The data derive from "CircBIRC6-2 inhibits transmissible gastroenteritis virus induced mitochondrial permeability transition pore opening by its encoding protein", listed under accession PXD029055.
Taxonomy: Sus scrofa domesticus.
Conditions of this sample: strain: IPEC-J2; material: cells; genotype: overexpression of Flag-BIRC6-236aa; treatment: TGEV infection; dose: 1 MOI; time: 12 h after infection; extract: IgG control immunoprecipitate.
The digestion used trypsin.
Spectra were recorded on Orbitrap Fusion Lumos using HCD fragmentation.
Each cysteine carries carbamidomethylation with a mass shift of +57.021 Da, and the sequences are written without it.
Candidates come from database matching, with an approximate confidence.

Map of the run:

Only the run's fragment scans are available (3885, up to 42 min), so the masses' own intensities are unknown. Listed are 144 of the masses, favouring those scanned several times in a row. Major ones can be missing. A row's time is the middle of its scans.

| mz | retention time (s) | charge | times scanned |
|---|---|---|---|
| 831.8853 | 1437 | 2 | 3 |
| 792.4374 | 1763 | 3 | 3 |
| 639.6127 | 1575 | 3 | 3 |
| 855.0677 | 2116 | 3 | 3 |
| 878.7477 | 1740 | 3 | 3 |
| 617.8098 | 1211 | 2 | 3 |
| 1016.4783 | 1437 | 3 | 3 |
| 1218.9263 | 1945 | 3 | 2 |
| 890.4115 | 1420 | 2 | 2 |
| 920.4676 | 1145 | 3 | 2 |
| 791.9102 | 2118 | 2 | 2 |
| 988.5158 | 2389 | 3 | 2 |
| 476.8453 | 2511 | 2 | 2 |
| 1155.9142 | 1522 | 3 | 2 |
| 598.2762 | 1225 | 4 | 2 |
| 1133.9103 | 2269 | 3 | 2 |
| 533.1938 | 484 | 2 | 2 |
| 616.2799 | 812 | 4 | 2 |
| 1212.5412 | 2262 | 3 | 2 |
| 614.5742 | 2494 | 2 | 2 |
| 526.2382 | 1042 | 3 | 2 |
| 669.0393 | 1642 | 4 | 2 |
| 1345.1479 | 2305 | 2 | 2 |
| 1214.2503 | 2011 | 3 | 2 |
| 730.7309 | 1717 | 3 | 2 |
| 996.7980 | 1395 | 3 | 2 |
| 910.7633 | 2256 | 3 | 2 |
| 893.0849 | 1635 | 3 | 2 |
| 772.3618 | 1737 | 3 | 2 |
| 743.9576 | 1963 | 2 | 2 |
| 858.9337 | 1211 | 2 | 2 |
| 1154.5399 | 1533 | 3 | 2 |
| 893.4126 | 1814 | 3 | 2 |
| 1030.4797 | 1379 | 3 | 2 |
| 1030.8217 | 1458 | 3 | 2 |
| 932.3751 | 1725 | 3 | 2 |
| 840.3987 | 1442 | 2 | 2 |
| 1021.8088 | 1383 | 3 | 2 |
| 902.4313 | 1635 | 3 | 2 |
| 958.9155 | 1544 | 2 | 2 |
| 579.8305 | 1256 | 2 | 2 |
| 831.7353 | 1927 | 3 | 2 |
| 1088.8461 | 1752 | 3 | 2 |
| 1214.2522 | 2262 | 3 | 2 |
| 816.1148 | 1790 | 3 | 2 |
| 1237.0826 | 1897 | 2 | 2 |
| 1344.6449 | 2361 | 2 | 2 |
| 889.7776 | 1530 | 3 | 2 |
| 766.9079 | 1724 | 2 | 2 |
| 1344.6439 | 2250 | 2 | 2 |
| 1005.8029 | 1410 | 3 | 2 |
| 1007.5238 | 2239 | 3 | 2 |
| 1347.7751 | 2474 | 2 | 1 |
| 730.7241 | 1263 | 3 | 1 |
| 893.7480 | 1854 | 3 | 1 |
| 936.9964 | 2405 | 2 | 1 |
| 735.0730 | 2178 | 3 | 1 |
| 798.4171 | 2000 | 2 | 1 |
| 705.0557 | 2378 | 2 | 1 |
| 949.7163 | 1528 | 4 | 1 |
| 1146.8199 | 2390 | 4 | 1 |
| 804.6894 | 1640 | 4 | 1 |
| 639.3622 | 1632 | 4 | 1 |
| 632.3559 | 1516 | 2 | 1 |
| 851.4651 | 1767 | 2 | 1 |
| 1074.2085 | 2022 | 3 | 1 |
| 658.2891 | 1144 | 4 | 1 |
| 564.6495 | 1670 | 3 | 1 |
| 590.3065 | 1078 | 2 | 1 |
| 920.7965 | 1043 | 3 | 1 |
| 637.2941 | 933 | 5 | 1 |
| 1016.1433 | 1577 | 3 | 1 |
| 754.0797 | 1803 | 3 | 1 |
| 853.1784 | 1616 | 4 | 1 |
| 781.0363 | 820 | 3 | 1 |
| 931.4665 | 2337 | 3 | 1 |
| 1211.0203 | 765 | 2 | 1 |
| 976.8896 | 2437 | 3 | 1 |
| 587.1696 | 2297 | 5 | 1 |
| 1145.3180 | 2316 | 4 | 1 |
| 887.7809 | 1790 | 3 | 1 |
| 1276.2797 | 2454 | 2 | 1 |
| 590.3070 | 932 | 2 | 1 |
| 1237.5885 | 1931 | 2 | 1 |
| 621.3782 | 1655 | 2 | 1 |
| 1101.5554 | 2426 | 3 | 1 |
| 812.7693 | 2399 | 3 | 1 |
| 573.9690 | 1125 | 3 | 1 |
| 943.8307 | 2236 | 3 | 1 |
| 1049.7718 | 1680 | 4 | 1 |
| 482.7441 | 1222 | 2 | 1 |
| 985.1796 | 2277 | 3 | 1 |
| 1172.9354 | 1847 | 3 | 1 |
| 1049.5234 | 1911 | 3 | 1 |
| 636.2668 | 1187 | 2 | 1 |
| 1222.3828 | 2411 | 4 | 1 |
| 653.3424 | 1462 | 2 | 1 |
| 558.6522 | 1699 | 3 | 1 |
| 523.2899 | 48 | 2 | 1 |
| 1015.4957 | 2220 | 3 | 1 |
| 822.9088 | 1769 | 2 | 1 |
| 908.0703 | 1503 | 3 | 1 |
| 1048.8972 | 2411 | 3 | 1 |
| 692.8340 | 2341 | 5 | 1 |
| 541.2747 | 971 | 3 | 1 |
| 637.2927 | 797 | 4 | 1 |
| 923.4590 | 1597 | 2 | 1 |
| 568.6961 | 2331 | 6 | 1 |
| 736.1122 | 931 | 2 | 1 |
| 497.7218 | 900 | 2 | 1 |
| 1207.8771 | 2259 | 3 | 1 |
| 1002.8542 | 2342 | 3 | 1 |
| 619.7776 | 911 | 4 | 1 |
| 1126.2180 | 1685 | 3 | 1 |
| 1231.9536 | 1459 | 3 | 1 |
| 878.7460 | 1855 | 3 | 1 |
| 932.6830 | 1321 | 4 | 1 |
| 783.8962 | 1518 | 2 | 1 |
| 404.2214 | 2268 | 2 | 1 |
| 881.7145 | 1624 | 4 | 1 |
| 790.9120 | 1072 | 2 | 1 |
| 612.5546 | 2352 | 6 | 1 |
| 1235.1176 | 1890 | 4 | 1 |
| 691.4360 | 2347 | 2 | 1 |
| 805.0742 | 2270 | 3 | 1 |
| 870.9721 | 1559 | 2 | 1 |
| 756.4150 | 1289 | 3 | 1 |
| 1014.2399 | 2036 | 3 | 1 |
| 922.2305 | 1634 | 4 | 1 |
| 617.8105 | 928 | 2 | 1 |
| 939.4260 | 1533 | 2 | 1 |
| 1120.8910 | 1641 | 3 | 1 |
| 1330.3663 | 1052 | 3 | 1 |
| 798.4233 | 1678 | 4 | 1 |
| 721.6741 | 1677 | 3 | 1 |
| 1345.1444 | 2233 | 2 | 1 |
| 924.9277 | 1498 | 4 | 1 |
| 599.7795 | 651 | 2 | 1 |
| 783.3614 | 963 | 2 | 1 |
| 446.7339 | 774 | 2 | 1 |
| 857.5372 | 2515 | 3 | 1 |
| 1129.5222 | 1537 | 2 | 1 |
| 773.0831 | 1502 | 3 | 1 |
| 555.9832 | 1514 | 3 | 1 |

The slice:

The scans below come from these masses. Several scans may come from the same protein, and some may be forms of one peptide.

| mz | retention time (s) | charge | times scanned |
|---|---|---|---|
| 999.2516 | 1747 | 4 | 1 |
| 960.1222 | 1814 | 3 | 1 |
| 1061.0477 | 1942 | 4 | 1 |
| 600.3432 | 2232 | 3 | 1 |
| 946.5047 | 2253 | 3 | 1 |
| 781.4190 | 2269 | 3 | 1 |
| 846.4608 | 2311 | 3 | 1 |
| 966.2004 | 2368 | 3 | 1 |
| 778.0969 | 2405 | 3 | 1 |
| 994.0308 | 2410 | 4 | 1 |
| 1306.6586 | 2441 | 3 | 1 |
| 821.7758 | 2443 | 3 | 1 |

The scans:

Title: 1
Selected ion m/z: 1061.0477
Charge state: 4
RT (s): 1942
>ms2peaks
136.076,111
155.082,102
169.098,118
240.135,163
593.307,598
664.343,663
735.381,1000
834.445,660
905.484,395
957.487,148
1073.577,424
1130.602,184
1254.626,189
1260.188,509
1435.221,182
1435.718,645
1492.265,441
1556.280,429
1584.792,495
Fragment annotation: 593.307 -> y5 | 664.343 -> y6 +A | 735.381 -> y7 +A | 834.445 -> y8 +V | 905.484 -> y9 +A | 1073.577 -> y11 +PA | 1130.602 -> y12 +G | 1435.221 -> b25(2+) | 1556.280 -> b27(2+) +IE | 1584.792 -> b28(2+) +G | 155.082 -> internal PG | 169.098 -> internal PA | 240.135 -> internal PAA | 136.076 -> Y immonium
Potential peptides:
  LPEEWSQ(+0.98)WLSHSGWPGYVRPLPPPAIEGPAAVAAPAYSR - very low
  LPEEWSQWLSHSGWPGYVRPLPPPAIEGPAAVAAPAYSR with an M+1 precursor - very low

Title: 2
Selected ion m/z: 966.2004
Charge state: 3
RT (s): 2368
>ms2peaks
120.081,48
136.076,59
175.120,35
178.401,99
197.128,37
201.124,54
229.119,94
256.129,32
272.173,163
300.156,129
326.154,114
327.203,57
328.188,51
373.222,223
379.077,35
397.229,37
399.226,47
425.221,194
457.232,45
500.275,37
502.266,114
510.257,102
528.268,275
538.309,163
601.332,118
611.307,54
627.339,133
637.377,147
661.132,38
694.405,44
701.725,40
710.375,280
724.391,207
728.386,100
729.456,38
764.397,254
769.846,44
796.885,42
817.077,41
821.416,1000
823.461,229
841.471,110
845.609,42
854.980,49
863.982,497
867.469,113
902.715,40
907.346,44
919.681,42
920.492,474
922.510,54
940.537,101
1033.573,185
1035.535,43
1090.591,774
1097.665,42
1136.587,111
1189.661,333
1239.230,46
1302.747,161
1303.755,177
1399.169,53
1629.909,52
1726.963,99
Fragment annotation: 175.120 -> y1 +R | 272.173 -> y2 +P | 373.222 -> y3 +T | 502.266 -> y4 +E | 601.332 -> y5 +V | 764.397 -> y6 +Y | 821.416 -> y7 +G | 920.492 -> y8 +V | 1033.573 -> y9 +I | 1090.591 -> y10 +G | 1189.661 -> y11 +V | 1302.747 -> y12 +I | 1629.909 -> y15 +PMV | 1726.963 -> y16 +P | 863.982 -> y16(2+) | 229.119 -> b2 +EV | 328.188 -> b3 +V | 457.232 -> b4 +E | 528.268 -> b5 +A | 627.339 -> b6 +V | 728.386 -> b7 +T | 841.471 -> b8 +I | 940.537 -> b9 +V | 854.980 -> y16-18(2+) | 510.257 -> b5-18 | 710.375 -> b7-18 | 823.461 -> b8-18 | 201.124 -> a2 | 500.275 -> a5 | 300.156 -> internal VEA | 326.154 -> internal PPM | 327.203 -> internal GIVG | 399.226 -> internal VVEA | 425.221 -> internal PPMV | 538.309 -> internal PPMVI | 637.377 -> internal PPMVIV | 136.076 -> Y immonium | 1303.755 -> y12 isotope
Potential peptides:
  EVVEAVTIVETPPMVIVGIVGYVETPR - very high

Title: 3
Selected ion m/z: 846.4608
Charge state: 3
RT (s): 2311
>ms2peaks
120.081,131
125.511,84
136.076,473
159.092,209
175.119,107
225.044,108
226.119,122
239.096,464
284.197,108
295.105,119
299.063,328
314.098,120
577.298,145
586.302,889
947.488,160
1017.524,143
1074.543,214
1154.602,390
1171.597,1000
Fragment annotation: 175.119 -> y1 +R | 1017.524 -> y9 | 1074.543 -> y10 +G | 1171.597 -> y11 +P | 586.302 -> y11(2+) | 284.197 -> b3 +GLL | 1154.602 -> b10 | 577.298 -> y11-18(2+) | 226.119 -> internal PGA | 159.092 -> W immonium
Potential peptides:
  GLLWLLEEEALVPGATEDALLER - high

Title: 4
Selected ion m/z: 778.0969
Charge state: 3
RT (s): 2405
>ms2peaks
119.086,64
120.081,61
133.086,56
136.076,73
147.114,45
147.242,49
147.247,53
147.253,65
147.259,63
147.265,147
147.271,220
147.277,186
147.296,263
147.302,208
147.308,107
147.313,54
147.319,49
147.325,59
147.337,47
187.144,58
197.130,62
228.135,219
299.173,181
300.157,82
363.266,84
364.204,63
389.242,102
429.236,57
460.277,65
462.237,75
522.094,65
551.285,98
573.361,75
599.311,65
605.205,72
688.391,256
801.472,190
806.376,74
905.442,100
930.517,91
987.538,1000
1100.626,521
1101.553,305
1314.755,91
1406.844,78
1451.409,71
Fragment annotation: 147.114 -> y1 +K | 389.242 -> y3 +LE | 460.277 -> y4 +A | 573.361 -> y5 +L | 688.391 -> y6 +D | 801.472 -> y7 +I | 930.517 -> y8 +E | 987.538 -> y9 +G | 1100.626 -> y10 +L | 1314.755 -> y12 +TI | 228.135 -> b2 +LN | 299.173 -> b3 +A | 462.237 -> b4 +Y | 806.376 -> b7 +SQE | 905.442 -> b8 +V | 1101.553 -> b10-18 | 300.157 -> internal LGE | 136.076 -> Y immonium
Potential peptides:
  LNAYSQEVLTILGEIDLALEK - very high

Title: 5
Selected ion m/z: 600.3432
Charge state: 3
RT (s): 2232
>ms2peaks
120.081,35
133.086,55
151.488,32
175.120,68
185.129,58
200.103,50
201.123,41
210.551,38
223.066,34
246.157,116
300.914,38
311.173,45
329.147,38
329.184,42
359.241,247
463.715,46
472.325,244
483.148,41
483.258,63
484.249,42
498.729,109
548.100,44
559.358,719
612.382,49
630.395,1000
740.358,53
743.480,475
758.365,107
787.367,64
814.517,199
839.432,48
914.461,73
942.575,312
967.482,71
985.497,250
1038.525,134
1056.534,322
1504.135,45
Fragment annotation: 175.120 -> y1 +R | 246.157 -> y2 +A | 359.241 -> y3 +L | 472.325 -> y4 +L | 559.358 -> y5 +S | 630.395 -> y6 +A | 743.480 -> y7 +L | 814.517 -> y8 +A | 942.575 -> y10 +GA | 329.184 -> b4 | 758.365 -> b8 | 914.461 -> b10 +VG | 985.497 -> b11 +A | 1056.534 -> b12 +A | 612.382 -> y6-18 | 311.173 -> b4-18 | 483.258 -> b6-18 | 740.358 -> b8-18 | 839.432 -> b9-18 | 967.482 -> b11-18 | 1038.525 -> b12-18 | 185.129 -> internal AL | 200.103 -> internal AQ | 201.123 -> internal SL | 329.147 -> internal AQE
Potential peptides:
  AGSLTAQEVGAALASLLAR - very high

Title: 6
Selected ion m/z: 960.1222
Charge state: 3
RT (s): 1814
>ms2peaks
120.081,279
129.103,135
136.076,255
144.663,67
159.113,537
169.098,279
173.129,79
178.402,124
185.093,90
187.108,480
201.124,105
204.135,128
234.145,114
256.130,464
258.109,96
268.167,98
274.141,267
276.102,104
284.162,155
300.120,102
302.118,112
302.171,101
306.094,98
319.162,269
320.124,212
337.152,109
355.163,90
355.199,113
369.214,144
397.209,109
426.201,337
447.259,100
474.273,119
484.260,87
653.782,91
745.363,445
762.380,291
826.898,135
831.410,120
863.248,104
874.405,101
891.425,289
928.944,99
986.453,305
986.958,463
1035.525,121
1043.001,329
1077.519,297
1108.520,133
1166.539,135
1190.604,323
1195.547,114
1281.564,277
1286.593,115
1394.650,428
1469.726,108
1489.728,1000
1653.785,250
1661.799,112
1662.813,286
Fragment annotation: 204.135 -> y2 +GK | 319.162 -> y3 +N(+0.98) | 447.259 -> y4 +K | 762.380 -> y6 +WE | 891.425 -> y7 +E | 1077.519 -> y9 +SV | 1190.604 -> y10 +I | 1489.728 -> y13 +PSD | 745.363 -> y13(2+) | 826.898 -> y14(2+) +Y | 928.944 -> y16(2+) +GF | 187.108 -> b2 +SV | 274.141 -> b3 +S | 129.103 -> y1-18 | 874.405 -> y7-17 | 169.098 -> b2-18 | 256.130 -> b3-18 | 369.214 -> b4-18 | 159.113 -> a2 | 173.129 -> internal SL-28 | 185.093 -> internal PS | 201.124 -> internal SL | 284.162 -> internal SLT-18 | 300.120 -> internal PSD | 302.171 -> internal SLT | 120.081 -> F immonium | 136.076 -> Y immonium
Potential peptides:
  SVSLTCM(+15.99)INGFYPSDISVEWEKN(+0.98)GK - very high

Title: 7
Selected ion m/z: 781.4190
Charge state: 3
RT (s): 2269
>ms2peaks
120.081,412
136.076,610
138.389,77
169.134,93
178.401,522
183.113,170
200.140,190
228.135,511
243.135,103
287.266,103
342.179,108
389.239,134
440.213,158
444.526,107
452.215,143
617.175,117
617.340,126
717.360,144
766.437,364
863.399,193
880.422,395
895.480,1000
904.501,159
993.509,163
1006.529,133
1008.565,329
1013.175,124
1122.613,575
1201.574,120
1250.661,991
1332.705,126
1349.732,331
Fragment annotation: 389.239 -> y3 +LEK | 766.437 -> y6 +TYL | 895.480 -> y7 +E | 1008.565 -> y8 +I | 1122.613 -> y9 +N | 1250.661 -> y11 +GA | 1349.732 -> y12 +V | 228.135 -> b2 +IN | 717.360 -> b7 | 880.422 -> b8 +Y | 993.509 -> b9 +I | 1332.705 -> y12-17 | 863.399 -> b8-17 | 200.140 -> a2 | 243.135 -> internal IE | 342.179 -> internal VGAN | 120.081 -> F immonium | 136.076 -> Y immonium
Potential peptides:
  INFDVAGYIVGANIETYLLEK - very high

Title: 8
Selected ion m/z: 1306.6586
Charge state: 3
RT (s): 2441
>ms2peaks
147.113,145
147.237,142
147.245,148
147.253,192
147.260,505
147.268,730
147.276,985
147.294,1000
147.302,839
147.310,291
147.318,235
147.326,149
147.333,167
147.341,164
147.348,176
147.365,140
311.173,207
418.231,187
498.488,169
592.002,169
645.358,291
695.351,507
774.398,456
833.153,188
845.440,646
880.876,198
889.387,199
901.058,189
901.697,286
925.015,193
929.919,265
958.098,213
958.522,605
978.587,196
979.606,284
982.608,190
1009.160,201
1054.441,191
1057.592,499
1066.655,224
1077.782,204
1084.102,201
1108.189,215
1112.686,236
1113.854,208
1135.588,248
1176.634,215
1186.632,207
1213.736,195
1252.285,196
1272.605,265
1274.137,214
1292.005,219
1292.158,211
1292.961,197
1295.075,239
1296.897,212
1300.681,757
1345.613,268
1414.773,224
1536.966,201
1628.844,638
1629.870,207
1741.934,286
Fragment annotation: 147.113 -> y1 +K | 418.231 -> y4 +EAA | 645.358 -> y6 +NL | 774.398 -> y7 +E | 845.440 -> y8 +A | 958.522 -> y9 +I | 1057.592 -> y10 +V | 1186.632 -> y11 +E | 1300.681 -> y12 +N | 1628.844 -> y15 +NTI | 1741.934 -> y16 +L | 695.351 -> b7 | 1345.613 -> b13
Potential peptides:
  NLPGGQQSSSQNFSEDTVVSILNTINEVIAENLEAAK with an M+1 precursor - high

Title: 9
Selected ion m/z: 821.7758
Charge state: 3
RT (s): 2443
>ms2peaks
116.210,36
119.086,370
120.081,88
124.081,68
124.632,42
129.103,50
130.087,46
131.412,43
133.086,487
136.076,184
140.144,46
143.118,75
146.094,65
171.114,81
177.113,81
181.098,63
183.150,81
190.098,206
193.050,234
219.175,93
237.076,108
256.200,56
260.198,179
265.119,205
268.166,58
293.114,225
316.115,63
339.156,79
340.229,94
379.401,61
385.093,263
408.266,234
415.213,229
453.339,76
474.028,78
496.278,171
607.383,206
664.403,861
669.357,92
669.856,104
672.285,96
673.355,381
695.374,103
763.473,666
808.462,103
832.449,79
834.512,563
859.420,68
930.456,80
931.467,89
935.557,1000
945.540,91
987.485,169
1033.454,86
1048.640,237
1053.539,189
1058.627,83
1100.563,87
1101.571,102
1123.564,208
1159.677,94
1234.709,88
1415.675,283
Fragment annotation: 260.198 -> y2 +LK | 607.383 -> y5 +SFI | 664.403 -> y6 +G | 763.473 -> y7 +V | 834.512 -> y8 +A | 935.557 -> y9 +T | 1048.640 -> y10 +I | 1234.709 -> y12 +DA | 293.114 -> b2 +YE | 673.355 -> b6 | 859.420 -> b8 +DA | 930.456 -> b9 +A | 987.485 -> b10 +G | 1100.563 -> b11 +I | 1415.675 -> b14 +EDA | 129.103 -> y1-18 | 130.087 -> y1-17 | 265.119 -> a2 | 143.118 -> internal LG-28 | 171.114 -> internal LG | 268.166 -> internal PLG | 316.115 -> internal EDA | 496.278 -> internal PLGLD | 120.081 -> F immonium | 136.076 -> Y immonium | 931.467 -> b9 isotope | 1101.571 -> b11 isotope
Potential peptides:
  YEPLGLDAAGIEDAITAVGSFILK - very high

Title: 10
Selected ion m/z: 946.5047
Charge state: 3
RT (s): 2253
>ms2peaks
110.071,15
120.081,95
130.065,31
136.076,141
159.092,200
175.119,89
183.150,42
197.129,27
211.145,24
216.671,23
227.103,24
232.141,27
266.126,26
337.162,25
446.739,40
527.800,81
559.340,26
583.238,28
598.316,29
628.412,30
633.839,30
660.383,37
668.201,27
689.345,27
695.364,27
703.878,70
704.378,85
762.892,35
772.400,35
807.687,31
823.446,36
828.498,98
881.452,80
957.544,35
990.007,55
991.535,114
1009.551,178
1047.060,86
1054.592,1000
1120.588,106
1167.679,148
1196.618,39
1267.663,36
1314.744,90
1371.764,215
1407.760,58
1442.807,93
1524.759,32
Fragment annotation: 175.119 -> y1 +R | 628.412 -> y5 | 828.498 -> y7 +AE | 957.544 -> y8 +E | 1054.592 -> y9 +P | 527.800 -> y9(2+) | 1167.679 -> y10 +L | 1314.744 -> y11 +F | 1371.764 -> y12 +G | 1442.807 -> y13 +A | 266.126 -> b3 +GHA | 337.162 -> b4 +A | 660.383 -> b7 +PIL | 823.446 -> b8 +Y | 1009.551 -> b10 +SV | 598.316 -> b11(2+) +W | 633.839 -> b12(2+) +A | 446.739 -> b9-18(2+) | 991.535 -> b10-18 | 689.345 -> b13-18(2+) | 183.150 -> internal PI-28 | 211.145 -> internal PI | 227.103 -> internal PE | 110.071 -> H immonium | 120.081 -> F immonium | 136.076 -> Y immonium | 159.092 -> W immonium
Potential peptides:
  GHAAPILYSVWAEAGFLPEAELLNLR - very high

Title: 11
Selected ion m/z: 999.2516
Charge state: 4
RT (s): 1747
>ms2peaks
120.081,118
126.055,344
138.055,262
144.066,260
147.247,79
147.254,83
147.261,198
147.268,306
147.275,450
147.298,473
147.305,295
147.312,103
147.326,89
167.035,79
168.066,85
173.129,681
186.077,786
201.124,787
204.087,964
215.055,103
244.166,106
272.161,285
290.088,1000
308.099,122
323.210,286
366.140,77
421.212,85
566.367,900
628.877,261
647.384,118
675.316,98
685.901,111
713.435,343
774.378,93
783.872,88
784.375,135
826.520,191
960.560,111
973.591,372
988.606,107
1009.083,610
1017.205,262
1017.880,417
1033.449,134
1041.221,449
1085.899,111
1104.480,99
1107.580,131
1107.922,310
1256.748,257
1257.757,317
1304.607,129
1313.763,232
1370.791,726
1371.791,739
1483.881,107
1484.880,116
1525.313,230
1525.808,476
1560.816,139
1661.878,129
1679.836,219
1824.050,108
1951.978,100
Fragment annotation: 244.166 -> y2 +PK | 566.367 -> y5 +PPK | 713.435 -> y6 +F | 826.520 -> y7 +L | 973.591 -> y8 +F | 1256.748 -> y11 +PSV | 628.877 -> y11(2+) | 120.081 -> F immonium | 1257.757 -> y11 isotope
Potential peptides:
  CVDIEPPTPICPEICSCPAAEVLGAPSVFLFPPKPK with an M+1 precursor - low

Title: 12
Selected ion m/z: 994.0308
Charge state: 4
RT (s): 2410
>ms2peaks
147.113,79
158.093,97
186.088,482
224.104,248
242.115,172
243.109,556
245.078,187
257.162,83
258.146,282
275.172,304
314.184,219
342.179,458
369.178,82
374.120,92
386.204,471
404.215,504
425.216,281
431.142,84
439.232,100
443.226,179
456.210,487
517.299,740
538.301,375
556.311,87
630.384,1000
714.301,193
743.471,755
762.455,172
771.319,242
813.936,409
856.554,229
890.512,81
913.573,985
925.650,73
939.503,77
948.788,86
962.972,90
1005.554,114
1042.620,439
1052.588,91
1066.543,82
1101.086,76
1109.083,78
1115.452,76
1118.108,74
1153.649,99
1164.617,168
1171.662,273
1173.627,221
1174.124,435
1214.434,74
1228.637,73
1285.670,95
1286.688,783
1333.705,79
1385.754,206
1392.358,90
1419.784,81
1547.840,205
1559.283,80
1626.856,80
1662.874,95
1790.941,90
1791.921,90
Fragment annotation: 147.113 -> y1 +K | 275.172 -> y2 +Q | 404.215 -> y3 +E | 517.299 -> y4 +L | 630.384 -> y5 +L | 743.471 -> y6 +I | 856.554 -> y7 +L | 913.573 -> y8 +G | 1042.620 -> y9 +E | 1171.662 -> y10 +E | 1286.688 -> y11 +D | 1385.754 -> y12 +V | 813.936 -> y15(2+) +PGS | 186.088 -> b2 +NA | 243.109 -> b3 +G | 342.179 -> b4 +V | 443.226 -> b5 +T | 556.311 -> b6 +I | 1173.627 -> b22(2+) | 257.162 -> y2-18 | 258.146 -> y2-17 | 386.204 -> y3-18 | 1153.649 -> y10-18 | 425.216 -> b5-18 | 538.301 -> b6-18 | 1101.086 -> b21-17(2+) | 1164.617 -> b22-18(2+) | 1285.670 -> b25-17(2+) | 158.093 -> a2 | 314.184 -> a4 | 224.104 -> internal PGS-18 | 242.115 -> internal PGS | 245.078 -> internal DE | 374.120 -> internal DEE | 431.142 -> internal DEEG | 456.210 -> internal PGSVD | 1174.124 -> b22(2+) isotope
Potential peptides:
  NAGVTIQDTLNTLDGILHLIDQPGSVDEEGLILLEQK with an M+1 precursor - moderate
  NAGVTIQDTLN(+0.98)TLDGILHLIDQPGSVDEEGLILLEQK - very low

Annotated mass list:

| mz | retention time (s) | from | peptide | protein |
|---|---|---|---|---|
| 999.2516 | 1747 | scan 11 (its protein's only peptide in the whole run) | CVDIEPPTPICPEICSCPAAEVLGAPSVFLFPPKPK with an M+1 precursor (uncertain) | IGHG, if the peptide is right (rests on one peptide) |
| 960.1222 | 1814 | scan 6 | SVSLTCM(+15.99)INGFYPSDISVEWEKN(+0.98)GK | - |
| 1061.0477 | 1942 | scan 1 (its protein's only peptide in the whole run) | LPEEWSQ(+0.98)WLSHSGWPGYVRPLPPPAIEGPAAVAAPAYSR (only a guess) | HSPB1, if the peptide is right (rests on one peptide) |
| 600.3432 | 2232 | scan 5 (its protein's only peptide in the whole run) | AGSLTAQEVGAALASLLAR | Plectin isoform X1-like (A0A480PNR4) (rests on one peptide) |
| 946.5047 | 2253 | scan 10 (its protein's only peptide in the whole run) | GHAAPILYSVWAEAGFLPEAELLNLR | TKT (rests on one peptide) |
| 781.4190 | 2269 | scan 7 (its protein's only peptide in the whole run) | INFDVAGYIVGANIETYLLEK | Myosin-14 isoform 2 (A0A480TBN4) (rests on one peptide) |
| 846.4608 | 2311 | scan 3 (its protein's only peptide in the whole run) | GLLWLLEEEALVPGATEDALLER | Unconventional myosin-XVIIIa (A0A8D1J2S8) (rests on one peptide) |
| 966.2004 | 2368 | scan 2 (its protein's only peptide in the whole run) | EVVEAVTIVETPPMVIVGIVGYVETPR | RPL3 (rests on one peptide) |
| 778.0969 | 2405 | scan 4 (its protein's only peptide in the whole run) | LNAYSQEVLTILGEIDLALEK | Aldehyde dehydrogenase family 3 member A2 (A0A8D1AWL6) (rests on one peptide) |
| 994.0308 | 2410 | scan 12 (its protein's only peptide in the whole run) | NAGVTIQDTLNTLDGILHLIDQPGSVDEEGLILLEQK with an M+1 precursor (uncertain) | LAMC2 (rests on one peptide) |
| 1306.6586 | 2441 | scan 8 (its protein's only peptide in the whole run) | NLPGGQQSSSQNFSEDTVVSILNTINEVIAENLEAAK with an M+1 precursor | CTNND1 (rests on one peptide) |
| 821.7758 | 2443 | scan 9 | YEPLGLDAAGIEDAITAVGSFILK | Anaphase-promoting complex subunit 4 (A0A4X1V604) |